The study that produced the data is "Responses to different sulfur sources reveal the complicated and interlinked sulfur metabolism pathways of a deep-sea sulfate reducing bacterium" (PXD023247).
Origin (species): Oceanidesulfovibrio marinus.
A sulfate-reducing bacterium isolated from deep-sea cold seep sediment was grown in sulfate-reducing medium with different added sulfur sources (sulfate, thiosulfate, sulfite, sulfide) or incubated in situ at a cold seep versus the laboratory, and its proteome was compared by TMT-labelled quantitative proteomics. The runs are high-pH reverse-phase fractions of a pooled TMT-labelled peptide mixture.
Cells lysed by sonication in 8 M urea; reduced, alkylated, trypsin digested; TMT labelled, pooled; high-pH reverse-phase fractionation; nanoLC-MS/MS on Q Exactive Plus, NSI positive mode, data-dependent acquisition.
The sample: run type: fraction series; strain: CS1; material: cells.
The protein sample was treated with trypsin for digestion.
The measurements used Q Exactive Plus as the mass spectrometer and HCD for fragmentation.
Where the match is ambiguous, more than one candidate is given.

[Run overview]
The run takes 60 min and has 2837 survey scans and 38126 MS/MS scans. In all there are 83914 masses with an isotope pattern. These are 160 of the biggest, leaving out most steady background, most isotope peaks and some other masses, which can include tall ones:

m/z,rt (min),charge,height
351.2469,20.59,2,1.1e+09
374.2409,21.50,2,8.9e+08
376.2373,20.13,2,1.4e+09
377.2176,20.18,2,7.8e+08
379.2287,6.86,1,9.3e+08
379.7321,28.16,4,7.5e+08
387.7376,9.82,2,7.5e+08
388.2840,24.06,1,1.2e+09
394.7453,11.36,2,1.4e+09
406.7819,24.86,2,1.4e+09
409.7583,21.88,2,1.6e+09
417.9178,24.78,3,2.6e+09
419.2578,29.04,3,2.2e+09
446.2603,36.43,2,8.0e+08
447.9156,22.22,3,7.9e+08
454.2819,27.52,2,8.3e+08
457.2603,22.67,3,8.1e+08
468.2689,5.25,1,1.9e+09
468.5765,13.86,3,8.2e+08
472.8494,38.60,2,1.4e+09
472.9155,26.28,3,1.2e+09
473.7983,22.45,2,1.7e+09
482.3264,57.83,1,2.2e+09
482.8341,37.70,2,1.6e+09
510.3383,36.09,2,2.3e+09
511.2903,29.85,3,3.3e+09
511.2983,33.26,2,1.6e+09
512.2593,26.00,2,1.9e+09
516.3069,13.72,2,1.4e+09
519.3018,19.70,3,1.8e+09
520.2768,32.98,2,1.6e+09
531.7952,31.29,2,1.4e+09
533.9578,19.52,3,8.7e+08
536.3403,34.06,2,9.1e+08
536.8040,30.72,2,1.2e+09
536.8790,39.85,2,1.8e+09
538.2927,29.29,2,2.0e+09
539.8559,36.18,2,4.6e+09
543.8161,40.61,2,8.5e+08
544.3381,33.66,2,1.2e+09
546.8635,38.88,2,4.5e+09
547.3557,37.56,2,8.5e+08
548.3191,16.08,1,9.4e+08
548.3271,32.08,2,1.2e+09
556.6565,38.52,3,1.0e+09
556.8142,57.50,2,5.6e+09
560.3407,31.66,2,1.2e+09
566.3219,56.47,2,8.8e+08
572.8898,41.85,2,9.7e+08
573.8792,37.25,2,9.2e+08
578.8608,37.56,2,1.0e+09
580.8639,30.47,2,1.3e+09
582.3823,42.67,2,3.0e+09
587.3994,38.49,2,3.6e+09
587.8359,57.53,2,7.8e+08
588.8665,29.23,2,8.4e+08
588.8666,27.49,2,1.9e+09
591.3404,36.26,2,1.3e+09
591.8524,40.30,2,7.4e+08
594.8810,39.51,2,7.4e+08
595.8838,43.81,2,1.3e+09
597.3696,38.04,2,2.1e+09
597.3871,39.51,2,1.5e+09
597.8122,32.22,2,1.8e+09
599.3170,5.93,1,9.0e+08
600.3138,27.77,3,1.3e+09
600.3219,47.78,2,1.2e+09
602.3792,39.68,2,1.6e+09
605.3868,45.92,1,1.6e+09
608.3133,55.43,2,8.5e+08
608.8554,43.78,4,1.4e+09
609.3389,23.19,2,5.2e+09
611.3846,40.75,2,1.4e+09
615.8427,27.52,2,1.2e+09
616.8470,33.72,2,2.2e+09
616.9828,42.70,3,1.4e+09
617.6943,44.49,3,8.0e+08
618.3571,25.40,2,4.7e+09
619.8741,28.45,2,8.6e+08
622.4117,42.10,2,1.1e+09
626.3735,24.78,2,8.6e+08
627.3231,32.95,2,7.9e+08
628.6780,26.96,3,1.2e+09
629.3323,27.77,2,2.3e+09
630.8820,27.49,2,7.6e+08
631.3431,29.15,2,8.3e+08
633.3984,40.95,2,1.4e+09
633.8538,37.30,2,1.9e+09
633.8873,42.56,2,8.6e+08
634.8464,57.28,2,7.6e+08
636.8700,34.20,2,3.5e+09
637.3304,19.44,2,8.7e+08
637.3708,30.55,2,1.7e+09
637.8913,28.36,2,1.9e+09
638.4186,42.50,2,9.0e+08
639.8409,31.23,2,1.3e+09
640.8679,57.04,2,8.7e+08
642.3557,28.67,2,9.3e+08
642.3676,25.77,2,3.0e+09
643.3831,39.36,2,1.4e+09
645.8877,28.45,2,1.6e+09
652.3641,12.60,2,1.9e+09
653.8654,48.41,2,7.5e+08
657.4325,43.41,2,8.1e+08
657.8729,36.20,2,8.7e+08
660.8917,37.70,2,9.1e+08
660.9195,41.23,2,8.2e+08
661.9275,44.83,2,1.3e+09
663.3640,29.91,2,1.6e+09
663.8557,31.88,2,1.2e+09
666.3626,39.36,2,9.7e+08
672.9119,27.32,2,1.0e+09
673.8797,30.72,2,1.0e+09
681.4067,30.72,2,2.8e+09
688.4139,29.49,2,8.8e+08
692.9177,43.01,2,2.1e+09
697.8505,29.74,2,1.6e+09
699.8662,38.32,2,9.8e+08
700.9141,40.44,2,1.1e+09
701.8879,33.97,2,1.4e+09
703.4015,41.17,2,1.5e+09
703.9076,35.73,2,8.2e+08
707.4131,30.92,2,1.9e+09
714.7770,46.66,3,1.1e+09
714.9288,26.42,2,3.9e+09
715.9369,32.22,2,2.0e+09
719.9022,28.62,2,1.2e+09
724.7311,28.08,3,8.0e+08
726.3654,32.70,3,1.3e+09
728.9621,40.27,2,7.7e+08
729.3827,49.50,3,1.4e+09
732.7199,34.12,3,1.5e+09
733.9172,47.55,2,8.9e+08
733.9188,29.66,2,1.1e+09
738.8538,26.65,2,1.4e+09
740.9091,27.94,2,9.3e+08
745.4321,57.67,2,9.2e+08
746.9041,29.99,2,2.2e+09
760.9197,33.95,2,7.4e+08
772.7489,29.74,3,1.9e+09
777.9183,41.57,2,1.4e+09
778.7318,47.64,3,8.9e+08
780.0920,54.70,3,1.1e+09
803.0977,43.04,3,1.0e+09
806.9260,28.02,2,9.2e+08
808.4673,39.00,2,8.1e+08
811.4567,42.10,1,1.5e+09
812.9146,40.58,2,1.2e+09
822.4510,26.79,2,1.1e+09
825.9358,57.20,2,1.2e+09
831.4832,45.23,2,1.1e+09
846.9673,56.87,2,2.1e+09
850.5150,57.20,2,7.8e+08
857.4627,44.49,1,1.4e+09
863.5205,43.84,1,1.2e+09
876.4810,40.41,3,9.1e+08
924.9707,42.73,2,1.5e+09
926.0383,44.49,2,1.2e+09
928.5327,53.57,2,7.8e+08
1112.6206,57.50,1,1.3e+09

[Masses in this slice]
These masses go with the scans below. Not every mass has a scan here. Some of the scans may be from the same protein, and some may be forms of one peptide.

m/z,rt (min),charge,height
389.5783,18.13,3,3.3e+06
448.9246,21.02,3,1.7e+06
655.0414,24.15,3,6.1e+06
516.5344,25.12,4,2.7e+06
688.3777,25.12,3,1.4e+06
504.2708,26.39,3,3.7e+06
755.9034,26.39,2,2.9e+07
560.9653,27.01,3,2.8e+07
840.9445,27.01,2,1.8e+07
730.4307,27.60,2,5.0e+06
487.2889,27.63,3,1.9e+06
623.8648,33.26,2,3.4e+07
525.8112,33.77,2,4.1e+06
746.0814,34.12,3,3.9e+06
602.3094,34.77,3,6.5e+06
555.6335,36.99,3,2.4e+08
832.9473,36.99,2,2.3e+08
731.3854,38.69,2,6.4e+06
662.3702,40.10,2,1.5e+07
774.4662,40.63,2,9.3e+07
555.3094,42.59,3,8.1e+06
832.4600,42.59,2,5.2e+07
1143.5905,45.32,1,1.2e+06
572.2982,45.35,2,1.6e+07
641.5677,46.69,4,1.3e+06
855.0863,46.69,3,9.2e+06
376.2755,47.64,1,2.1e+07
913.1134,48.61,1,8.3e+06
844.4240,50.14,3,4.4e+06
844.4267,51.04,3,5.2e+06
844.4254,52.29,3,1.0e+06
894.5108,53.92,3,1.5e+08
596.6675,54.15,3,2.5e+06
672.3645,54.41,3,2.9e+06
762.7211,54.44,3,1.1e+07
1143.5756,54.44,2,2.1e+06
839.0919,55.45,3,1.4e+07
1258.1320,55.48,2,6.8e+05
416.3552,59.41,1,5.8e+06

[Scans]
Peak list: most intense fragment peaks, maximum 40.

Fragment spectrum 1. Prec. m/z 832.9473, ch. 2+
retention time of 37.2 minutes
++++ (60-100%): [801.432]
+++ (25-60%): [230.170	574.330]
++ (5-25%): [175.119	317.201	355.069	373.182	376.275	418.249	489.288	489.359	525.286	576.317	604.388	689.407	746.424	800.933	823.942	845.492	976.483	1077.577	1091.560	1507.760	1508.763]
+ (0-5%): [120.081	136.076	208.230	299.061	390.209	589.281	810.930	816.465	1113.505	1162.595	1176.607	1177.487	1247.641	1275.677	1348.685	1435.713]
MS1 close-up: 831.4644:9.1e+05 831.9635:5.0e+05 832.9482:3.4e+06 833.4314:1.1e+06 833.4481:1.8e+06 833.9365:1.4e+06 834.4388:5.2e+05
Matched peaks: 175.119: y_1, 390.209: y_3, 574.330: y_5, 976.483: y_9, 1176.607: y_11, 1247.641: y_12, 1348.685: y_13, 317.201: b_1, 418.249: b_2, 489.288: b_3, 576.317: b_4, 689.407: b_5, 746.424: b_6, 845.492: b_7, 1091.560: b_9, 1162.595: b_10, 1275.677: b_11, 373.182: y_3-NH3, 823.942: prec-H2O++, 230.170: whole tag
Possible peptides:
1) [TMT6plex]-STASLGVMDAISQR (very strong)

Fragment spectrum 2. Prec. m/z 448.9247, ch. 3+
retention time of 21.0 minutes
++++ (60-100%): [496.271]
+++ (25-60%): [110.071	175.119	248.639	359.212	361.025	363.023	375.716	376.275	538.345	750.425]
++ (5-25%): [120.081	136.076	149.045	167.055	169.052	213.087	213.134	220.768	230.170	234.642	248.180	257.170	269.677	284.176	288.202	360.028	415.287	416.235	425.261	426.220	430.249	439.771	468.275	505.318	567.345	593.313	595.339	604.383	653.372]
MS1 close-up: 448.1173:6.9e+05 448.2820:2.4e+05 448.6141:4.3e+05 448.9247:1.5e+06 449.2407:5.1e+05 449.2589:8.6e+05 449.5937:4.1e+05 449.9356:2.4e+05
Matched peaks: 175.119: y_1, 288.202: y_2, 425.261: y_3, 213.134: y_3++, 538.345: y_4, 269.677: y_4++, 653.372: y_5, 750.425: y_6, 375.716: y_6++, 359.212: b_1, 496.271: b_2, 248.639: b_2++, 595.339: b_3, 468.275: a_2, 567.345: a_3, 213.087: internal-PD, 110.071: Imm-H, 230.170: whole tag
Possible peptides:
1) [TMT6plex]-EHVPDIHIR (very strong)

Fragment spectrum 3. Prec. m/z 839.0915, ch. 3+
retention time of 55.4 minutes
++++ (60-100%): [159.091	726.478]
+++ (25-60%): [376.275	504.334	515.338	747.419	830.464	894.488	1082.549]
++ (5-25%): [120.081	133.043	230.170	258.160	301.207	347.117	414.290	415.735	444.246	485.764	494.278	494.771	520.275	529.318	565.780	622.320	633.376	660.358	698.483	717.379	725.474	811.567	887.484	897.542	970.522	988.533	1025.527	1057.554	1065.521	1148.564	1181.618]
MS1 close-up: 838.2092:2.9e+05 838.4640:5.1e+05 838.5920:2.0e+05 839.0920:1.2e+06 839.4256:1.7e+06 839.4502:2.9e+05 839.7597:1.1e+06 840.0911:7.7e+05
Matched peaks: 376.275: y_1, 504.334: y_2, 633.376: y_3, 747.419: y_4, 894.488: y_5, 1025.527: y_6, 1082.549: y_7, 1181.618: y_8, 301.207: b_1, 529.318: b_3, 660.358: b_4, 717.379: b_5, 830.464: b_6, 887.484: b_7, 988.533: b_8, 1148.564: b_9, 1065.521: y_7-NH3, 970.522: b_8-H2O, 347.117: internal-C[Carbamidomethyl]W, 120.081: Imm-F, 133.043: Imm-C(cam), 159.091: Imm-W, 230.170: whole tag
Possible peptides:
1) [TMT6plex]-AVEMGLGTC[Carbamidomethyl]WVGMFNEQK[TMT6plex] (very strong)

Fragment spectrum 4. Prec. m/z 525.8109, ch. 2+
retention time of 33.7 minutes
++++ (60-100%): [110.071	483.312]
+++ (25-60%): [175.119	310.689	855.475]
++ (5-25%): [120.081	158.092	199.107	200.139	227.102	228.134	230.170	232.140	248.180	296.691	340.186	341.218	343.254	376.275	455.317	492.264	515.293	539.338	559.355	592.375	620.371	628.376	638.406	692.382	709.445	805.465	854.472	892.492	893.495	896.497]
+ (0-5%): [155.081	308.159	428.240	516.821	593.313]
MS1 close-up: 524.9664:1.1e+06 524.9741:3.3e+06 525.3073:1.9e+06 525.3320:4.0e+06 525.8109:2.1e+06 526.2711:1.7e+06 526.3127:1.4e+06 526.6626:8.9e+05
Matched peaks: 175.119: y_1, 559.355: y_5, 492.264: b_2, 593.313: b_3, 692.382: b_4, 805.465: b_5, 158.092: y_1-NH3, 120.081: Imm-F, 230.170: whole tag
Possible peptides:
1) [TMT6plex]-FDTVLAR (strong)

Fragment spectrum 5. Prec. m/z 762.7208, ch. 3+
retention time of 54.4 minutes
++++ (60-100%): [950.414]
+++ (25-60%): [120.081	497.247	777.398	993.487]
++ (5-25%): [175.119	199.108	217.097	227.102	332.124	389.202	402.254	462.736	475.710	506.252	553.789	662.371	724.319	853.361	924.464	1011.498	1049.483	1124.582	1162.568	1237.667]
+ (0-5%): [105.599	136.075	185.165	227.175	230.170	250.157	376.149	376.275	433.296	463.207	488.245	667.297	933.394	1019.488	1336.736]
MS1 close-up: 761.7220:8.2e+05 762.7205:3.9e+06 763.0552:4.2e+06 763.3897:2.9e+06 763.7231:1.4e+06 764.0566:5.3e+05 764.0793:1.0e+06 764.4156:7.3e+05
Matched peaks: 175.119: y_1, 463.207: y_4, 667.297: y_6, 724.319: y_7, 853.361: y_8, 950.414: y_9, 475.710: y_9++, 1049.483: y_10, 1162.568: y_11, 402.254: b_2, 662.371: b_4, 777.398: b_5, 924.464: b_6, 1011.498: b_7, 1124.582: b_8, 1237.667: b_9, 1336.736: b_10, 933.394: y_9-NH3, 993.487: b_7-H2O, 199.108: internal-PE-CO, 227.102: internal-PE, 227.175: internal-IL, 376.149: internal-PYD, 120.081: Imm-F, 136.075: Imm-Y, 230.170: whole tag
Possible peptides:
1) [TMT6plex]-TAPYDFSILVPEGGFGAC[Carbamidomethyl]R (very strong)

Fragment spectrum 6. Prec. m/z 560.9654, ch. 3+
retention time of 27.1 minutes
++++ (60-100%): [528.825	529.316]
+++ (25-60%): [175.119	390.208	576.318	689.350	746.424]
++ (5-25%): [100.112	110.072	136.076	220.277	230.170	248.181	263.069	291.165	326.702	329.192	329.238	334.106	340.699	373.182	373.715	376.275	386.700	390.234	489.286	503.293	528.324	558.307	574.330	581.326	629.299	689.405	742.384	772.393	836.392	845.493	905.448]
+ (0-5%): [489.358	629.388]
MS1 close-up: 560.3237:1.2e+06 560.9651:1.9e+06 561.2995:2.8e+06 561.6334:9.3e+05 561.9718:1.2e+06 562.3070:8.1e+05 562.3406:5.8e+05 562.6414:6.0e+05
Against scan 1, this peptide measures about 15.99 Da heavier. Shared peaks include scan 1's b_3, b_4, b_5, b_6, b_7, y_1, y_3 and y_5.
Matched peaks: 175.119: y_1, 390.208: y_3, 503.293: y_4, 574.330: y_5, 689.350: y_6, 836.392: y_7, 489.286: b_3, 576.318: b_4, 689.405: b_5, 746.424: b_6, 845.493: b_7, 373.182: y_3-NH3, 772.393: y_7-CH4SO, 558.307: b_4-H2O, 263.069: internal-M[Oxidation]D, 334.106: internal-M[Oxidation]DA, 230.170: whole tag
Possible peptides:
1) [TMT6plex]-STASLGVM[Oxidation]DAISQR (very strong)

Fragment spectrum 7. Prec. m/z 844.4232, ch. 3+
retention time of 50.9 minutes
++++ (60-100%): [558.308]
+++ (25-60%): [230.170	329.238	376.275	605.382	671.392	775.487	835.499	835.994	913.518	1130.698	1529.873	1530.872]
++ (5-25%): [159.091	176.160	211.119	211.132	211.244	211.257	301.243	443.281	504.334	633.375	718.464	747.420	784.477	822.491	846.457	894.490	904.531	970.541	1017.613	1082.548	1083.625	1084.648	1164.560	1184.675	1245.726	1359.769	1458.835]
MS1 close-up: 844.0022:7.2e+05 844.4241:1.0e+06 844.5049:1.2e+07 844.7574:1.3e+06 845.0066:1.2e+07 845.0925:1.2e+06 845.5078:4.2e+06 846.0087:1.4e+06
Against scan 3, this peptide measures about 16.00 Da heavier. The peaks in common include scan 3's y_1, y_2, y_3, y_4, y_5 and y_7. Shifted by that mass: that scan's b_6 to 846.457, b_9 to 1164.560.
Matched peaks: 376.275: y_1, 504.334: y_2, 633.375: y_3, 747.420: y_4, 894.490: y_5, 1082.548: y_7, 846.457: b_6, 1164.560: b_9, 159.091: Imm-W, 230.170: whole tag
Possible peptides:
1) [TMT6plex]-AVEM[Oxidation]GLGTC[Carbamidomethyl]WVGMFNEQK[TMT6plex] (strong)
Likely also present: [TMT6plex]-VNDILEGLTQK[TMT6plex] (2+), giving 443.281: b_2, 558.308: b_3, 605.382: y_3, 671.392: b_4, 718.464: y_4, 775.487: y_5, 784.477: b_5, 904.531: y_6, 913.518: b_6, 970.541: b_7, 1017.613: y_7, 1083.625: b_8, 1130.698: y_8, 1184.675: b_9, 1245.726: y_9, 1359.769: y_10

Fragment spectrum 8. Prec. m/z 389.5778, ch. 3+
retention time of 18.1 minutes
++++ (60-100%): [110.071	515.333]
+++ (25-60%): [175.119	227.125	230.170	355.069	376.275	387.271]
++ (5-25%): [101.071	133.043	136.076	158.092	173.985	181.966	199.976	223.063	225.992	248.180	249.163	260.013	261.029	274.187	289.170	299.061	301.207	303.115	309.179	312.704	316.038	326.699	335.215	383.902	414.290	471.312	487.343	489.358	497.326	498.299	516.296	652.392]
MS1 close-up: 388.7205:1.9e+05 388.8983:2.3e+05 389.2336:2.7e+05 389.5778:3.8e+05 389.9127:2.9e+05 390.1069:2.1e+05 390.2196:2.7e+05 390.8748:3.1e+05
Matched peaks: 175.119: y_1, 274.187: y_2, 387.271: y_3, 301.207: b_1, 414.290: b_2, 515.333: b_3, 652.392: b_4, 326.699: b_4++, 158.092: y_1-NH3, 498.299: y_4-NH3, 497.326: b_3-H2O, 487.343: a_3, 383.902: prec-NH3+++, 101.071: Imm-Q, 110.071: Imm-H, 230.170: whole tag
Possible peptides:
1) [TMT6plex]-ALTHQLVR (very strong)

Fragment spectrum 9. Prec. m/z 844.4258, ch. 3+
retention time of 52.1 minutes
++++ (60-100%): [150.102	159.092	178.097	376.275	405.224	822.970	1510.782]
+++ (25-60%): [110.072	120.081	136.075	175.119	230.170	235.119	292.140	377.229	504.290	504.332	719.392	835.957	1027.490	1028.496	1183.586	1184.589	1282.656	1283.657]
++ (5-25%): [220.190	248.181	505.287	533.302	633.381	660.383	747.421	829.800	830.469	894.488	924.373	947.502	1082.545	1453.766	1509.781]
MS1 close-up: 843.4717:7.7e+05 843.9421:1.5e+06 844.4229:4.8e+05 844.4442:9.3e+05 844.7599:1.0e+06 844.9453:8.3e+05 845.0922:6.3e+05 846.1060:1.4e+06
The same precursor as scan 7. The peaks in common include that scan's y_1, y_2, y_3, y_4, y_5 and y_7.
Matched peaks: 376.275: y_1, 504.332: y_2, 633.381: y_3, 747.421: y_4, 894.488: y_5, 1082.545: y_7, 120.081: Imm-F, 159.092: Imm-W, 230.170: whole tag
Possible peptides:
1) [TMT6plex]-AVEM[Oxidation]GLGTC[Carbamidomethyl]WVGMFNEQK[TMT6plex] (moderate)
2) [TMT6plex]-AVEMGLGTC[Carbamidomethyl]WVGM[Oxidation]FNEQK[TMT6plex] (very weak)

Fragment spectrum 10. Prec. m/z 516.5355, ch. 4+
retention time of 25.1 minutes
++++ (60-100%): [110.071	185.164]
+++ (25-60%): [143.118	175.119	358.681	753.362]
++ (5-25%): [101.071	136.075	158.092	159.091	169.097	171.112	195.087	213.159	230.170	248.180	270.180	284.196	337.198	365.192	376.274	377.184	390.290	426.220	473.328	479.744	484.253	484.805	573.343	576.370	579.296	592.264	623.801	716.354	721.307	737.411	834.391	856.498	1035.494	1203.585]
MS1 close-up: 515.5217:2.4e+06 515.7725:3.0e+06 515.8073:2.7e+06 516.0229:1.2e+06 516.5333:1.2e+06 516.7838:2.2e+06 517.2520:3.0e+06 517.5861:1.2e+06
Matched peaks: 175.119: y_1, 426.220: y_3, 753.362: y_6, 377.184: y_6++, 1035.494: y_9, 1203.585: y_11, 213.159: b_2, 270.180: b_3, 158.092: y_1-NH3, 185.164: a_2, 143.118: internal-GL-CO, 169.097: internal-PA, 171.112: internal-GL, 195.087: internal-GH, 284.196: internal-GLL, 365.192: internal-AVGH, 101.071: Imm-Q, 110.071: Imm-H
Possible peptides:
1) IVGLLAVGHPAPGQPTEHNR (strong)

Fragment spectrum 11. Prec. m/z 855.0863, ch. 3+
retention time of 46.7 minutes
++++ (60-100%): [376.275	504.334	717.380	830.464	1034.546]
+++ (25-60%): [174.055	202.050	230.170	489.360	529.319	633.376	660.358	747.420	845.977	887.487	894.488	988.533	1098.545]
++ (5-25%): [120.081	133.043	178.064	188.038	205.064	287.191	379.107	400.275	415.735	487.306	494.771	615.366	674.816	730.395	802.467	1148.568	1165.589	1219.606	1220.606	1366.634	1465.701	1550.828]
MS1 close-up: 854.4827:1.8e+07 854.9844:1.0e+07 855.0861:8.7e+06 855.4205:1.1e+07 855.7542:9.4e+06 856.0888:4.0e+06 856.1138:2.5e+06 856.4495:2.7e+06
Against scan 7, this peptide measures about 31.99 Da heavier. Shared peaks include that scan's y_1, y_2, y_3, y_4 and y_5.
Matched peaks: 376.275: y_1, 504.334: y_2, 633.376: y_3, 747.420: y_4, 894.488: y_5, 1098.545: y_7, 400.275: b_2, 529.319: b_3, 660.358: b_4, 717.380: b_5, 830.464: b_6, 887.487: b_7, 988.533: b_8, 1148.568: b_9, 1366.634: b_10, 1465.701: b_11, 487.306: y_2-NH3, 615.366: y_3-H2O, 730.395: y_4-NH3, 1034.546: y_7-CH4SO, 802.467: a_6, 205.064: internal-GM[Oxidation], 379.107: internal-C[Carbamidomethyl]W[Dioxidation], 120.081: Imm-F, 133.043: Imm-C(cam), 230.170: whole tag
Possible peptides:
1) [TMT6plex]-AVEMGLGTC[Carbamidomethyl]W[Dioxidation]VGM[Oxidation]FNEQK[TMT6plex] (strong)

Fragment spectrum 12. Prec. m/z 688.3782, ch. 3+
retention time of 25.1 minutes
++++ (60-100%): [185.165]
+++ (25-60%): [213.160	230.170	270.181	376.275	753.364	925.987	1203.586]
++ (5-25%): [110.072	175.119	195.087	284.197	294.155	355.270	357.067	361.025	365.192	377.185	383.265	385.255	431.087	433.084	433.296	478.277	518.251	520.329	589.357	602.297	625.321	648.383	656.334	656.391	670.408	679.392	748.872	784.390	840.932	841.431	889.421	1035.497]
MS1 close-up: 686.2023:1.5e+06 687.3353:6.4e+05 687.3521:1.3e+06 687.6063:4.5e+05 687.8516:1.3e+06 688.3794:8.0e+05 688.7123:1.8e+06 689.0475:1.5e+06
Same neutral mass as scan 10, at another charge and at about the same time. The peaks in common include that scan's b_2, b_3, y_1, y_6, y_6++, y_9 and y_11.
Matched peaks: 175.119: y_1, 753.364: y_6, 377.185: y_6++, 1035.497: y_9, 518.251: y_9++, 1203.586: y_11, 602.297: y_11++, 748.872: y_14++, 784.390: y_15++, 840.932: y_16++, 925.987: y_18++, 213.160: b_2, 270.181: b_3, 383.265: b_4, 185.165: a_2, 355.270: a_4, 195.087: internal-GH, 284.197: internal-GLL, 294.155: internal-VGH, 365.192: internal-AVGH, 110.072: Imm-H, 841.431: y_16++ isotope
Possible peptides:
1) IVGLLAVGHPAPGQPTEHNR (strong)

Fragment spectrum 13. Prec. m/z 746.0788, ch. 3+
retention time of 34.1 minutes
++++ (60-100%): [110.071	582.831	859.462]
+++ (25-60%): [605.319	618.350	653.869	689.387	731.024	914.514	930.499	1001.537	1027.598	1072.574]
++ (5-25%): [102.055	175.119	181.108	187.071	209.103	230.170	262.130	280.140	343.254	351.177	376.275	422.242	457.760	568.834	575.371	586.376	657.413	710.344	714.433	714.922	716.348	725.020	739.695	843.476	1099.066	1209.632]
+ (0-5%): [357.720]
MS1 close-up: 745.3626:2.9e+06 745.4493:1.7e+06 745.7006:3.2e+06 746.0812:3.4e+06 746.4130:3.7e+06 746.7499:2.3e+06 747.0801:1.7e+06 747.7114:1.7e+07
Matched peaks: 175.119: y_1, 859.462: y_8, 930.499: y_9, 1001.537: y_10, 1072.574: y_11, 1209.632: y_12, 605.319: y_12++, 343.254: b_1, 586.376: b_4, 657.413: b_5, 714.433: b_6, 843.476: b_7, 914.514: b_8, 1027.598: b_9, 582.831: b_10++, 618.350: b_11++, 653.869: b_12++, 689.387: b_13++, 181.108: internal-HA-CO, 187.071: internal-GE, 209.103: internal-HA, 280.140: internal-HAA, 351.177: internal-HAAA, 102.055: Imm-E, 110.071: Imm-H, 230.170: whole tag
Possible peptides:
1) [TMT6plex]-LTAAAGEAIHAAAPQTSIASR (very strong)

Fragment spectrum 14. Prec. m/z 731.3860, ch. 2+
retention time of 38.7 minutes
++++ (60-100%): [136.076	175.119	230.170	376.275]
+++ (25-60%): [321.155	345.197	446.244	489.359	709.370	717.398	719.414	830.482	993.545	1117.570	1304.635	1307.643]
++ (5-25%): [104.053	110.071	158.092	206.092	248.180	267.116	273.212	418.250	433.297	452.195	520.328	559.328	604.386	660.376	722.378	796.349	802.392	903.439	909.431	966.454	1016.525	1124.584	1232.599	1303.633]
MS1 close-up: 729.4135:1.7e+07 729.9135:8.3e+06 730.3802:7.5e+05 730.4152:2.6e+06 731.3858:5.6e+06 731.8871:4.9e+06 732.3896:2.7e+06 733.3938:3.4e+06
Matched peaks: 175.119: y_1, 802.392: y_6, 903.439: y_7, 1016.525: y_8, 1117.570: y_9, 345.197: b_1, 446.244: b_2, 559.328: b_3, 660.376: b_4, 717.398: b_5, 830.482: b_6, 993.545: b_7, 1124.584: b_8, 158.092: y_1-NH3, 321.155: y_2-NH3, 452.195: y_3-NH3, 418.250: a_2, 722.378: prec-H2O++, 104.053: Imm-M, 136.076: Imm-Y, 230.170: whole tag
Possible peptides:
1) [TMT6plex]-DTITGLYMYR (very strong)

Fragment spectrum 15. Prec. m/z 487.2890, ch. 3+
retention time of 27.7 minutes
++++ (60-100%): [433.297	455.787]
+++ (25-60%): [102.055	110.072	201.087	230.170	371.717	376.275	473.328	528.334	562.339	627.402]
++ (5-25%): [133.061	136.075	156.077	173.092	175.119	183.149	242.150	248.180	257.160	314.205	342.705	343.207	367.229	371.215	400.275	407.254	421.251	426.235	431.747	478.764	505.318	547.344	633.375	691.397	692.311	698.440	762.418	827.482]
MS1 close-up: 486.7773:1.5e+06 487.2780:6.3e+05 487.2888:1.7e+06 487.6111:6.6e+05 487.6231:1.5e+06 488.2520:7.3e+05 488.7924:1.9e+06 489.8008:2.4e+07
Matched peaks: 376.275: y_1, 433.297: y_2, 562.339: y_3, 633.375: y_4, 762.418: y_5, 400.275: b_2, 528.334: b_3, 627.402: b_4, 698.440: b_5, 827.482: b_6, 102.055: Imm-E, 230.170: whole tag
Possible peptides:
1) [TMT6plex]-LGQVAEAEGK[TMT6plex] (very strong)

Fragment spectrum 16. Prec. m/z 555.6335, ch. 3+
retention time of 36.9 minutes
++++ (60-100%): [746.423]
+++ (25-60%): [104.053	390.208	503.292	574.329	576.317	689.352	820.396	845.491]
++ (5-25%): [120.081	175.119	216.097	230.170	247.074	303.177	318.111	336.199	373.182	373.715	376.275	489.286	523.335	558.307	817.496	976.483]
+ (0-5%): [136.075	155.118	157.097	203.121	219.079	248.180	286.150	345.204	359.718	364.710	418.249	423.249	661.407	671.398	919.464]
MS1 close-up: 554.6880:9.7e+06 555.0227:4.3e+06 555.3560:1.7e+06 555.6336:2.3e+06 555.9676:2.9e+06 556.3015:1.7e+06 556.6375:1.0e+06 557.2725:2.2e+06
Same neutral mass as scan 1, in a different charge state and at about the same time. Shared peaks include that scan's b_3, b_4, b_6, b_7, y_1, y_3, y_5 and y_9.
Matched peaks: 175.119: y_1, 303.177: y_2, 390.208: y_3, 503.292: y_4, 574.329: y_5, 689.352: y_6, 820.396: y_7, 919.464: y_8, 976.483: y_9, 418.249: b_2, 489.286: b_3, 576.317: b_4, 746.423: b_6, 845.491: b_7, 286.150: y_2-NH3, 373.182: y_3-NH3, 558.307: b_4-H2O, 671.398: b_5-H2O, 817.496: a_7, 157.097: internal-GV, 216.097: internal-SQ, 219.079: internal-MD-CO, 247.074: internal-MD, 318.111: internal-MDA, 104.053: Imm-M, 230.170: whole tag
Possible peptides:
1) [TMT6plex]-STASLGVMDAISQR (very strong)

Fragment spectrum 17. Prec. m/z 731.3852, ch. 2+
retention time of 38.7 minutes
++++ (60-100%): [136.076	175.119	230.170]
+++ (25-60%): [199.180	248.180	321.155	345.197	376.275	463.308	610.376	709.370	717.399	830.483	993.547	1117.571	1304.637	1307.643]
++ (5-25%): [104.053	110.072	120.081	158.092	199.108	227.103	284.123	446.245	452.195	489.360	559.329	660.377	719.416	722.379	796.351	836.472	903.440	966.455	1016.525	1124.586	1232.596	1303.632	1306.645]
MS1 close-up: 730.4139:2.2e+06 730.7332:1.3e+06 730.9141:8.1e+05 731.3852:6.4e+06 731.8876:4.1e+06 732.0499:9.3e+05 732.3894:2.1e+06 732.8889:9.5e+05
The same precursor as scan 14 and at about the same time. The peaks in common include that scan's b_5, b_6, b_7, b_8, y_1, y_7, y_8 and y_9.
Matched peaks: 175.119: y_1, 903.440: y_7, 1016.525: y_8, 1117.571: y_9, 345.197: b_1, 446.245: b_2, 559.329: b_3, 660.377: b_4, 717.399: b_5, 830.483: b_6, 993.547: b_7, 1124.586: b_8, 158.092: y_1-NH3, 321.155: y_2-NH3, 452.195: y_3-NH3, 722.379: prec-H2O++, 104.053: Imm-M, 136.076: Imm-Y, 230.170: whole tag
Possible peptides:
1) [TMT6plex]-DTITGLYMYR (very strong)

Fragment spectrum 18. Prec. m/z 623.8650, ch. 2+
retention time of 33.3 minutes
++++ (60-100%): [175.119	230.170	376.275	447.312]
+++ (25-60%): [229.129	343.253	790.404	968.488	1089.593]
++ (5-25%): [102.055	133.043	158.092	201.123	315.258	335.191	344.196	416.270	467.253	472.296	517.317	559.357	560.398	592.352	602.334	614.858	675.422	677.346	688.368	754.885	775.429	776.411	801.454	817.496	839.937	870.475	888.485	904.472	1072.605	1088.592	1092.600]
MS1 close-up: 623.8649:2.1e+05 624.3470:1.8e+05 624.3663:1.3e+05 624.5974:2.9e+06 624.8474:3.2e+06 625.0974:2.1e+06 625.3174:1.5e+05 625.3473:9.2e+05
Matched peaks: 175.119: y_1, 559.357: y_5, 775.429: y_7, 904.472: y_8, 343.253: b_1, 472.296: b_2, 688.368: b_4, 801.454: b_5, 888.485: b_6, 1072.605: b_8, 158.092: y_1-NH3, 229.129: y_2-NH3, 870.475: b_6-H2O, 315.258: a_1, 614.858: prec-H2O++, 102.055: Imm-E, 230.170: whole tag
Possible peptides:
1) [TMT6plex]-IESELSIAR (very strong)
Likely also present: [TMT6plex]-SVTC[Carbamidomethyl]TEEDK[TMT6plex]AVAADLAK[TMT6plex] (4+), giving 376.275: y_1, 416.270: b_2, 447.312: y_2, 517.317: b_3, 560.398: y_3, 675.422: y_4, 677.346: b_4, 817.496: y_6

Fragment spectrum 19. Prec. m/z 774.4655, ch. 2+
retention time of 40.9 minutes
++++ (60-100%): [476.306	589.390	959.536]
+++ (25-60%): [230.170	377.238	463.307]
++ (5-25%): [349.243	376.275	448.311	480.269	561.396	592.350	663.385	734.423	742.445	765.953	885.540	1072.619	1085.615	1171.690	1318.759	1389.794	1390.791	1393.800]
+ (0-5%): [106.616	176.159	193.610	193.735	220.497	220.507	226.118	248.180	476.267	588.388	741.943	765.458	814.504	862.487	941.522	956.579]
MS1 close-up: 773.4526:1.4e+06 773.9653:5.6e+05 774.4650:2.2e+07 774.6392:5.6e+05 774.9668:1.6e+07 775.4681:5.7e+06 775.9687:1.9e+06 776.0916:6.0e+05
Matched peaks: 376.275: y_1, 463.307: y_2, 592.350: y_3, 663.385: y_4, 734.423: y_5, 862.487: y_6, 959.536: y_7, 480.269: y_7++, 1072.619: y_8, 1171.690: y_9, 377.238: b_1, 476.306: b_2, 589.390: b_3, 814.504: b_5, 885.540: b_6, 956.579: b_7, 1085.615: b_8, 941.522: y_7-H2O, 349.243: a_1, 448.311: a_2, 561.396: a_3, 765.458: prec-H2O++, 765.953: prec-NH3++, 226.118: internal-PQ, 230.170: whole tag
Possible peptides:
1) [TMT6plex]-FVLPQAAESK[TMT6plex] (very strong)

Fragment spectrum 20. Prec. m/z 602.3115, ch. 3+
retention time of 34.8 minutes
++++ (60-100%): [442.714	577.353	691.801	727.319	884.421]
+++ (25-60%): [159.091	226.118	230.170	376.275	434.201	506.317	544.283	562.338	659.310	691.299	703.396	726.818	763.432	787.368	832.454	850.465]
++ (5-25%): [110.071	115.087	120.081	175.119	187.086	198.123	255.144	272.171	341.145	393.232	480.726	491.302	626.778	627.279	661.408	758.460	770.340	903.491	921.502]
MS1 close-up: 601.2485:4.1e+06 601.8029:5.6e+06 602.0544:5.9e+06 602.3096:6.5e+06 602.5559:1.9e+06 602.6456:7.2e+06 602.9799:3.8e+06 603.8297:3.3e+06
Matched peaks: 175.119: y_1, 272.171: y_2, 544.283: y_5, 659.310: y_6, 787.368: y_7, 884.421: y_8, 442.714: y_8++, 393.232: b_1, 506.317: b_2, 577.353: b_3, 763.432: b_4, 850.465: b_5, 921.502: b_6, 255.144: y_2-NH3, 770.340: y_7-NH3, 434.201: y_8-NH3++, 832.454: b_5-H2O, 903.491: b_6-H2O, 198.123: internal-PQ-CO, 226.118: internal-PQ, 341.145: internal-PQD, 159.091: Imm-W, 230.170: whole tag
Possible peptides:
1) [TMT6plex]-YLAWSAPQDGSQPR (very strong)

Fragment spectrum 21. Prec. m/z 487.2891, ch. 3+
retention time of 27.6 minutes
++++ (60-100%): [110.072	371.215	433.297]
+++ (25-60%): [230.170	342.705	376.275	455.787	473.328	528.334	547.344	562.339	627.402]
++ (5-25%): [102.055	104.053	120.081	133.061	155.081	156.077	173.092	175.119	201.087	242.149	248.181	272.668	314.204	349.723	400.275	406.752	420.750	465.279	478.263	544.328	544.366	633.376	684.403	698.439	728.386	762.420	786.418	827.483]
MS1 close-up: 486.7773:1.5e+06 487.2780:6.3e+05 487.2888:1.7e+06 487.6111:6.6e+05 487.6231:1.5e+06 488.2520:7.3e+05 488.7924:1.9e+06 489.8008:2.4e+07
Same precursor as scan 15 and at about the same time. The peaks in common include that scan's b_4, b_5, b_6, y_1, y_2, y_3, y_4 and y_5.
Matched peaks: 376.275: y_1, 433.297: y_2, 562.339: y_3, 633.376: y_4, 762.420: y_5, 400.275: b_2, 528.334: b_3, 627.402: b_4, 698.439: b_5, 827.483: b_6, 544.328: y_3-H2O, 272.668: y_3-H2O++, 102.055: Imm-E, 230.170: whole tag
Possible peptides:
1) [TMT6plex]-LGQVAEAEGK[TMT6plex] (very strong)

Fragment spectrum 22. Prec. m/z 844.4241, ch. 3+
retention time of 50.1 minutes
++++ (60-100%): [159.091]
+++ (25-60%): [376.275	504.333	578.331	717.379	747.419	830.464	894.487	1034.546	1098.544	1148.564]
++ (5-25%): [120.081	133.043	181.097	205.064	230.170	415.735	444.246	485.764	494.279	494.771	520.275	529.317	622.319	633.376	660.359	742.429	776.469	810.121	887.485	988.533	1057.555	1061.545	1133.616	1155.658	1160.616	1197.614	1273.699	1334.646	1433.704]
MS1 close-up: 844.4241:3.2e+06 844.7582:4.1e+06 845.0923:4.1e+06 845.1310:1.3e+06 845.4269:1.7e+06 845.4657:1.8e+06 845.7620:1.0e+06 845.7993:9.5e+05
The same precursor as scan 7. A modification may sit on another residue here, which would move the fragments between the two sites. Recurring here: that scan's y_1, y_2, y_3, y_4 and y_5.
Matched peaks: 376.275: y_1, 504.333: y_2, 633.376: y_3, 747.419: y_4, 894.487: y_5, 1098.544: y_7, 1197.614: y_8, 529.317: b_3, 660.359: b_4, 717.379: b_5, 830.464: b_6, 887.485: b_7, 988.533: b_8, 1148.564: b_9, 1334.646: b_10, 1433.704: b_11, 1034.546: y_7-CH4SO, 1133.616: y_8-CH4SO, 205.064: internal-GM[Oxidation], 120.081: Imm-F, 133.043: Imm-C(cam), 159.091: Imm-W, 230.170: whole tag
Possible peptides:
1) [TMT6plex]-AVEMGLGTC[Carbamidomethyl]WVGM[Oxidation]FNEQK[TMT6plex] (very strong)

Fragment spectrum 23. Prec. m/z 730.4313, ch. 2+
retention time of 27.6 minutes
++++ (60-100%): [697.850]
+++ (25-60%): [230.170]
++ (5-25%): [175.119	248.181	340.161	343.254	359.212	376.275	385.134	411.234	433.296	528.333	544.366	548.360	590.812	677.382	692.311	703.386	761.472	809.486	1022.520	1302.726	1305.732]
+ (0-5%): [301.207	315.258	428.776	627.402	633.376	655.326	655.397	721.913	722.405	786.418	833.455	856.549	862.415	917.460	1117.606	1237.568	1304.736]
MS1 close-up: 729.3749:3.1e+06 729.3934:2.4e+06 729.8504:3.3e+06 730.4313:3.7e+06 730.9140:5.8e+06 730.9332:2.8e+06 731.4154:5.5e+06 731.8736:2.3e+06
The same neutral mass as scan 21, in a different charge state and at about the same time. Recurring here: that scan's b_3, b_4, y_1, y_2 and y_4.
Matched peaks: 376.275: y_1, 433.296: y_2, 633.376: y_4, 833.455: y_6, 1117.606: y_9, 343.254: b_1, 528.333: b_3, 627.402: b_4, 315.258: a_1, 721.913: prec-NH3++, 230.170: whole tag
Possible peptides:
1) [TMT6plex]-LGQVAEAEGK[TMT6plex] (very strong)

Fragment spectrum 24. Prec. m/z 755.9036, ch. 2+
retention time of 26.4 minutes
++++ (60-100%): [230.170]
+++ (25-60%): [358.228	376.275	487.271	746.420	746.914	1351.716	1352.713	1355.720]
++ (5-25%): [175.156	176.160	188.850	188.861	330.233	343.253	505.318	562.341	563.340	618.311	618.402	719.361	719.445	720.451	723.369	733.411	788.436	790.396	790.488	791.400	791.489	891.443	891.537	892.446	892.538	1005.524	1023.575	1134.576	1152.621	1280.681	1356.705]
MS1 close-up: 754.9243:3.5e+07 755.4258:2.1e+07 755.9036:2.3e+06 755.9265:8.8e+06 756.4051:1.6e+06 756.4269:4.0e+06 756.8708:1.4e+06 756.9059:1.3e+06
Matched peaks: 376.275: y_1, 505.318: y_2, 562.341: y_3, 788.436: y_5, 343.253: b_1, 563.340: b_3, 723.369: b_4, 230.170: whole tag
Possible peptides:
1) [TMT6plex]-LGYC[Carbamidomethyl]PEGEK[TMT6plex] (very strong)
Likely also present: [TMT6plex]-QEMTATIEK[TMT6plex] (2+), giving 487.271: b_2, 618.311: b_3, 618.402: y_3, 719.361: b_4, 719.445: y_4, 790.396: b_5, 790.488: y_5, 891.443: b_6, 891.537: y_6

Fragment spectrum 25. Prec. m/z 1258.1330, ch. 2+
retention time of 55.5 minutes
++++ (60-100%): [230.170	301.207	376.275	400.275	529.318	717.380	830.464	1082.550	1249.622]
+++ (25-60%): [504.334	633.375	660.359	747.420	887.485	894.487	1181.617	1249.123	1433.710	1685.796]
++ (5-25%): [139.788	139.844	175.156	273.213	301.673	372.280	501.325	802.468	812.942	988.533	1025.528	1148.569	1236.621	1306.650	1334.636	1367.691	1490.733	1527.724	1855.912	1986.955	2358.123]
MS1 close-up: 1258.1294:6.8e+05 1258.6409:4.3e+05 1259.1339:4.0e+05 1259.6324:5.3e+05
The same neutral mass as scan 3, at another charge and at about the same time. The peaks in common include scan 3's y_1, y_2, y_3, y_4, y_5, y_6, y_7 and y_8.
Matched peaks: 376.275: y_1, 504.334: y_2, 633.375: y_3, 747.420: y_4, 894.487: y_5, 1025.528: y_6, 1082.550: y_7, 1181.617: y_8, 1367.691: y_9, 1527.724: y_10, 1685.796: y_12, 1855.912: y_14, 1986.955: y_15, 301.207: b_1, 400.275: b_2, 529.318: b_3, 660.359: b_4, 717.380: b_5, 830.464: b_6, 887.485: b_7, 988.533: b_8, 1148.569: b_9, 1334.636: b_10, 1433.710: b_11, 1490.733: b_12, 273.213: a_1, 372.280: a_2, 501.325: a_3, 802.468: a_6, 1306.650: a_10, 1249.123: prec-H2O++, 1249.622: prec-NH3++, 230.170: whole tag
Possible peptides:
1) [TMT6plex]-AVEMGLGTC[Carbamidomethyl]WVGMFNEQK[TMT6plex] (very strong)

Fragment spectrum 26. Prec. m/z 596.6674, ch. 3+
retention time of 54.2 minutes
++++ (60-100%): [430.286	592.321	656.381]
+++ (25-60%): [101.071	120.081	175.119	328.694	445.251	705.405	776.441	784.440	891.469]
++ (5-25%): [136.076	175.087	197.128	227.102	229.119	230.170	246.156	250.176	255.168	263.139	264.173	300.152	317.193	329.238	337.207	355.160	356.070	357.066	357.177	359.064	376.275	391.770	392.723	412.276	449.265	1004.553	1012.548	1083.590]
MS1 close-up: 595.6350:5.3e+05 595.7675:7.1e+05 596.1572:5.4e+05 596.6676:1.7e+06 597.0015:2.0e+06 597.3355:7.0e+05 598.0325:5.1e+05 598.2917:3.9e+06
Matched peaks: 175.119: y_1, 246.156: y_2, 317.193: y_3, 445.251: y_4, 592.321: y_5, 705.405: y_6, 776.441: y_7, 891.469: y_8, 1004.553: y_9, 329.238: b_1, 430.286: b_2, 656.381: b_4, 784.440: b_5, 1012.548: b_7, 1083.590: b_8, 412.276: b_2-H2O, 227.102: internal-PE, 229.119: internal-LD, 355.160: internal-PEQ, 357.177: internal-QLD, 101.071: Imm-Q, 120.081: Imm-F, 230.170: whole tag
Possible peptides:
1) [TMT6plex]-VTPEQLDALFQAAR (very strong)

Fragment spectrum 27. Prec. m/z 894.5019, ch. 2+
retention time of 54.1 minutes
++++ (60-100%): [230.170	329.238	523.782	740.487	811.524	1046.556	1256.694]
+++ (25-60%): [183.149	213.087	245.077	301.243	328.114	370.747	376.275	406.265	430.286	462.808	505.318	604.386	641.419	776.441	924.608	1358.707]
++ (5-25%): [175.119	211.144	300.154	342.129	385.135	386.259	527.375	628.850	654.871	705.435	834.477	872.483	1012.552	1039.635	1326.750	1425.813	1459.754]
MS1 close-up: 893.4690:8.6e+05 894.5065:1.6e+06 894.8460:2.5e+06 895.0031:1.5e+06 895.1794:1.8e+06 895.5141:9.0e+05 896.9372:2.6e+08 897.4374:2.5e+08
Same neutral mass as scan 26, in a different charge state and at about the same time. Shared peaks include that scan's b_1, b_2, b_7, y_1 and y_7.
Matched peaks: 175.119: y_1, 776.441: y_7, 1358.707: y_12, 1459.754: y_13, 329.238: b_1, 430.286: b_2, 1012.552: b_7, 301.243: a_1, 230.170: whole tag
Possible peptides:
1) [TMT6plex]-VTPEQLDALFQAAR (weak)

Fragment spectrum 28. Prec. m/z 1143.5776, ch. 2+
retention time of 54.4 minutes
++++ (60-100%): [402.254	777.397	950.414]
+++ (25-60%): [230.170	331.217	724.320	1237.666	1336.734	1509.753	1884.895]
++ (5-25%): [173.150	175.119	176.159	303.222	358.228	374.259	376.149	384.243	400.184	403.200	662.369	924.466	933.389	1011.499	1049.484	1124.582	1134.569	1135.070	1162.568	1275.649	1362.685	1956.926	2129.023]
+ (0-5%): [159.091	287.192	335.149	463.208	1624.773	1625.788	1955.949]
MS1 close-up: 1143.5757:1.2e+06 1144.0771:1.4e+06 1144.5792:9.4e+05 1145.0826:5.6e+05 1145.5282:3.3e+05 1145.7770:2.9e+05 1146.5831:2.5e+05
Same neutral mass as scan 5, at another charge and at about the same time. Shared peaks include scan 5's b_9, b_10, y_1, y_4, y_7, y_9, y_10 and y_11.
Matched peaks: 175.119: y_1, 335.149: y_2, 463.208: y_4, 724.320: y_7, 950.414: y_9, 1049.484: y_10, 1162.568: y_11, 1275.649: y_12, 1362.685: y_13, 1509.753: y_14, 1624.773: y_15, 1884.895: y_17, 331.217: b_1, 402.254: b_2, 662.369: b_4, 777.397: b_5, 924.466: b_6, 1011.499: b_7, 1124.582: b_8, 1237.666: b_9, 1336.734: b_10, 933.389: y_9-NH3, 384.243: b_2-H2O, 303.222: a_1, 374.259: a_2, 1134.569: prec-H2O++, 1135.070: prec-NH3++, 376.149: internal-PYD, 230.170: whole tag, 1625.788: y_15 isotope
Possible peptides:
1) [TMT6plex]-TAPYDFSILVPEGGFGAC[Carbamidomethyl]R (very strong)

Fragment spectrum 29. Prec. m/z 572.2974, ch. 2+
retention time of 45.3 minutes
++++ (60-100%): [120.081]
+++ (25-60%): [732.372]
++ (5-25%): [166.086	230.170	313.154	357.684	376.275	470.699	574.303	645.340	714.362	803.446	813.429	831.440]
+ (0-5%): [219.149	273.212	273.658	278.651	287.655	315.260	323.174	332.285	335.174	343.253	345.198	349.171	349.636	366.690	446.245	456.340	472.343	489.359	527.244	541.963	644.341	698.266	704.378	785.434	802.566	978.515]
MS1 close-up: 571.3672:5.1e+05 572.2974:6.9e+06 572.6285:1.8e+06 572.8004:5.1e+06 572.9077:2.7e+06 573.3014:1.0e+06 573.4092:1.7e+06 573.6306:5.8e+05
Matched peaks: 166.086: y_1, 313.154: y_2, 345.198: b_1, 446.245: b_2, 574.303: b_3, 645.340: b_4, 732.372: b_5, 831.440: b_6, 978.515: b_7, 714.362: b_5-H2O, 813.429: b_6-H2O, 704.378: a_5, 803.446: a_6, 120.081: Imm-F, 230.170: whole tag
Possible peptides:
1) [TMT6plex]-DTQASVFF (very strong)

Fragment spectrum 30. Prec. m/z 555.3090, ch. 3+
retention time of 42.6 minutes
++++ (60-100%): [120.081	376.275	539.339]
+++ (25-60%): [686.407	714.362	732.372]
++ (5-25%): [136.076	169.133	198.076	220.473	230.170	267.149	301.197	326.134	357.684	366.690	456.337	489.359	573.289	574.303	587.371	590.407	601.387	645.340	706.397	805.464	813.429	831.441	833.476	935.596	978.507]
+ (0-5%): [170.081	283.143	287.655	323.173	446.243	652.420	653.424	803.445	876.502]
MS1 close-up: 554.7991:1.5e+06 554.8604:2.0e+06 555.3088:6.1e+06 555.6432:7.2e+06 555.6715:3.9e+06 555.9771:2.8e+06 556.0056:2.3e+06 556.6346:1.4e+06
Compared with scan 29, the neutral mass is about 520.32 Da heavier. Shared peaks include that scan's b_2, b_3, b_4, b_5, b_6 and b_7. Moved by the same mass: scan 29's y_1 to 686.407 (y_3 here), y_2 to 833.476 (y_4 here).
Matched peaks: 376.275: y_1, 539.339: y_2, 686.407: y_3, 833.476: y_4, 446.243: b_2, 574.303: b_3, 645.340: b_4, 732.372: b_5, 831.441: b_6, 978.507: b_7, 714.362: b_5-H2O, 813.429: b_6-H2O, 803.445: a_6, 120.081: Imm-F, 136.076: Imm-Y, 230.170: whole tag
Possible peptides:
1) [TMT6plex]-DTQASVFFYK[TMT6plex] (very strong)
Likely also present: [TMT6plex]-FVETVAAQTIK[TMT6plex] (3+), giving 489.359: y_2, 590.407: y_3, 706.397: b_4, 805.464: b_5, 876.502: b_6

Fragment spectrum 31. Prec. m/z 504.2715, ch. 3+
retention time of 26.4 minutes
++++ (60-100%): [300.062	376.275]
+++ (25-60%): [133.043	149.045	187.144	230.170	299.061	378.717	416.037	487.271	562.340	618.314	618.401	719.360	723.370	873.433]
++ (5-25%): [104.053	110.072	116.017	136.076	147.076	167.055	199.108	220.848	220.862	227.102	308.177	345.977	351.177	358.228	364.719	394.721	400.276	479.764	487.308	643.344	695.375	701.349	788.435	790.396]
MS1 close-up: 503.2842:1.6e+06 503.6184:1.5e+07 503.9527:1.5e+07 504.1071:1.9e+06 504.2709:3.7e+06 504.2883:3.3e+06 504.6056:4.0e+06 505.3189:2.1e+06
The same neutral mass as scan 24, at another charge and at about the same time. Recurring here: that scan's b_4, y_1, y_3 and y_5.
Matched peaks: 376.275: y_1, 562.340: y_3, 788.435: y_5, 394.721: y_5++, 400.276: b_2, 723.370: b_4, 487.308: y_2-H2O, 695.375: a_4, 133.043: Imm-C(cam), 136.076: Imm-Y, 230.170: whole tag
Possible peptides:
1) [TMT6plex]-LGYC[Carbamidomethyl]PEGEK[TMT6plex] (strong)
Likely also present: [TMT6plex]-QEMTATIEK[TMT6plex] (3+), giving 487.271: b_2, 618.314: b_3, 618.401: y_3, 719.360: b_4, 790.396: b_5

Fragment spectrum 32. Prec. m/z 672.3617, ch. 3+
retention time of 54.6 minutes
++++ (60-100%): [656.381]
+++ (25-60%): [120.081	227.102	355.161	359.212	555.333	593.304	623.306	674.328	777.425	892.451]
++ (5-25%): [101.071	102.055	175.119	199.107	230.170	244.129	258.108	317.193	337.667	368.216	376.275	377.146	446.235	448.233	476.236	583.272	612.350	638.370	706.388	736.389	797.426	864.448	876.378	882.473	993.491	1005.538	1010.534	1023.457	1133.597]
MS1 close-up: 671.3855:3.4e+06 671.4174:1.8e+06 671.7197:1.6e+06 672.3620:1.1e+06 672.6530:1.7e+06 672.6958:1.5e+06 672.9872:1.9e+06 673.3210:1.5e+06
Matched peaks: 175.119: y_1, 317.193: y_3, 446.235: y_4, 593.304: y_5, 706.388: y_6, 777.425: y_7, 892.451: y_8, 1005.538: y_9, 1133.597: y_10, 359.212: b_1, 555.333: b_3, 656.381: b_4, 882.473: b_6, 1010.534: b_7, 623.306: y_11-NH3++, 638.370: b_4-H2O, 199.107: internal-TP, 227.102: internal-PE, 258.108: internal-EQ, 355.161: internal-PEQ, 583.272: internal-PEQLD, 101.071: Imm-Q, 102.055: Imm-E, 120.081: Imm-F, 230.170: whole tag
Possible peptides:
1) [TMT6plex]-EPVTPEQLDALFQ[Deamidated]AAR (very strong)

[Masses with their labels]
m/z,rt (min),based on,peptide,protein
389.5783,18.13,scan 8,[TMT6plex]-ALTHQLVR,thyX
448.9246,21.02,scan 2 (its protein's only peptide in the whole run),[TMT6plex]-EHVPDIHIR,Uncharacterized protein (A0ABX6NJ69) (rests on one peptide)
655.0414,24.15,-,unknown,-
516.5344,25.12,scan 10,IVGLLAVGHPAPGQPTEHNR,Nitroreductase domain-containing protein (A0A6P1ZDI9)
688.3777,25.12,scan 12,IVGLLAVGHPAPGQPTEHNR,Nitroreductase domain-containing protein (A0A6P1ZDI9)
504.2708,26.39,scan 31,[TMT6plex]-LGYC[Carbamidomethyl]PEGEK[TMT6plex],thyX
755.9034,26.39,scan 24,[TMT6plex]-LGYC[Carbamidomethyl]PEGEK[TMT6plex],thyX
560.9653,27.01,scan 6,[TMT6plex]-STASLGVM[Oxidation]DAISQR,Nitroreductase domain-containing protein (A0A6P1ZDI9)
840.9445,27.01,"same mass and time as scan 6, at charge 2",[TMT6plex]-STASLGVM[Oxidation]DAISQR,Nitroreductase domain-containing protein (A0A6P1ZDI9)
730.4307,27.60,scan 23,[TMT6plex]-LGQVAEAEGK[TMT6plex],Tetratricopeptide repeat protein (A0ABX6NLK3)
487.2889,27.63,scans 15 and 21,[TMT6plex]-LGQVAEAEGK[TMT6plex],Tetratricopeptide repeat protein (A0ABX6NLK3)
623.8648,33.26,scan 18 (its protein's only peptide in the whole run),[TMT6plex]-IESELSIAR,HAMP domain-containing protein (A0ABX6NH38) (rests on one peptide)
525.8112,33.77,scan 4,[TMT6plex]-FDTVLAR,Tetratricopeptide repeat protein (A0ABX6NLK3)
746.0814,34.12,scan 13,[TMT6plex]-LTAAAGEAIHAAAPQTSIASR,Tetratricopeptide repeat protein (A0ABX6NLK3)
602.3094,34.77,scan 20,[TMT6plex]-YLAWSAPQDGSQPR,Tetratricopeptide repeat protein (A0ABX6NLK3)
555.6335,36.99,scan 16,[TMT6plex]-STASLGVMDAISQR,Nitroreductase domain-containing protein (A0A6P1ZDI9)
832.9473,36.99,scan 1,[TMT6plex]-STASLGVMDAISQR,Nitroreductase domain-containing protein (A0A6P1ZDI9)
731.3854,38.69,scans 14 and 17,[TMT6plex]-DTITGLYMYR,Tetratricopeptide repeat protein (A0ABX6NLK3)
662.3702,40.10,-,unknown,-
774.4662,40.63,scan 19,[TMT6plex]-FVLPQAAESK[TMT6plex],thyX
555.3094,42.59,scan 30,[TMT6plex]-DTQASVFFYK[TMT6plex],Nitroreductase domain-containing protein (A0A6P1ZDI9)
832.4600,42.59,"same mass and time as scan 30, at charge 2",[TMT6plex]-DTQASVFFYK[TMT6plex],Nitroreductase domain-containing protein (A0A6P1ZDI9)
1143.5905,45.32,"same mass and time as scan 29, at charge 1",[TMT6plex]-DTQASVFF,Nitroreductase domain-containing protein (A0A6P1ZDI9)
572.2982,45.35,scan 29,[TMT6plex]-DTQASVFF,Nitroreductase domain-containing protein (A0A6P1ZDI9)
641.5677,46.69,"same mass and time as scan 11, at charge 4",[TMT6plex]-AVEMGLGTC[Carbamidomethyl]W[Dioxidation]VGM[Oxidation]FNEQK[TMT6plex],Nitroreductase domain-containing protein (A0A6P1ZDI9)
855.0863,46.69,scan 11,[TMT6plex]-AVEMGLGTC[Carbamidomethyl]W[Dioxidation]VGM[Oxidation]FNEQK[TMT6plex],Nitroreductase domain-containing protein (A0A6P1ZDI9)
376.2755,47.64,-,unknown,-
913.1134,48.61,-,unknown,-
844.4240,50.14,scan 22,[TMT6plex]-AVEMGLGTC[Carbamidomethyl]WVGM[Oxidation]FNEQK[TMT6plex],Nitroreductase domain-containing protein (A0A6P1ZDI9)
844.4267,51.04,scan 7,[TMT6plex]-AVEM[Oxidation]GLGTC[Carbamidomethyl]WVGMFNEQK[TMT6plex],Nitroreductase domain-containing protein (A0A6P1ZDI9)
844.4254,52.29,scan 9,[TMT6plex]-AVEM[Oxidation]GLGTC[Carbamidomethyl]WVGMFNEQK[TMT6plex] (site uncertain),Nitroreductase domain-containing protein (A0A6P1ZDI9)
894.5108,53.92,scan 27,[TMT6plex]-VTPEQLDALFQAAR (uncertain),"Nitroreductase domain-containing protein (A0A6P1ZDI9), if the peptide is right"
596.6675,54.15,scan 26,[TMT6plex]-VTPEQLDALFQAAR,Nitroreductase domain-containing protein (A0A6P1ZDI9)
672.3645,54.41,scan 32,[TMT6plex]-EPVTPEQLDALFQ[Deamidated]AAR,Nitroreductase domain-containing protein (A0A6P1ZDI9)
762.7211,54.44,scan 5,[TMT6plex]-TAPYDFSILVPEGGFGAC[Carbamidomethyl]R,Tetratricopeptide repeat protein (A0ABX6NLK3)
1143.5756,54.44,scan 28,[TMT6plex]-TAPYDFSILVPEGGFGAC[Carbamidomethyl]R,Tetratricopeptide repeat protein (A0ABX6NLK3)
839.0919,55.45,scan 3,[TMT6plex]-AVEMGLGTC[Carbamidomethyl]WVGMFNEQK[TMT6plex],Nitroreductase domain-containing protein (A0A6P1ZDI9)
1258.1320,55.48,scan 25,[TMT6plex]-AVEMGLGTC[Carbamidomethyl]WVGMFNEQK[TMT6plex],Nitroreductase domain-containing protein (A0A6P1ZDI9)
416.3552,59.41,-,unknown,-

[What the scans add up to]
- Scans 1, 3, 6, 7, 9, 10, 11, 12, 16, 22, 25, 26, 29, 30 and 32: 7 peptides of Nitroreductase domain-containing protein (DQK91_16410, A0A6P1ZDI9). These scans cover residues 2-15, 24-39, 95-104, 151-168 and 181-200 of its 209 residues. Scan 27 may belong here too.
- Scans 4, 5, 13, 14, 15, 17, 20, 21, 23 and 28: 6 peptides of Tetratricopeptide repeat protein (E8L03_17325, A0ABX6NLK3). These scans cover residues 190-229, 341-354, 410-419, 615-621 and 666-675 of its 792 residues.
- Scans 8, 19, 24 and 31: 3 peptides of Flavin-dependent thymidylate synthase (thyX, A0A6P1ZKV8). These scans cover residues 82-89, 160-169 and 224-232 of its 242 residues.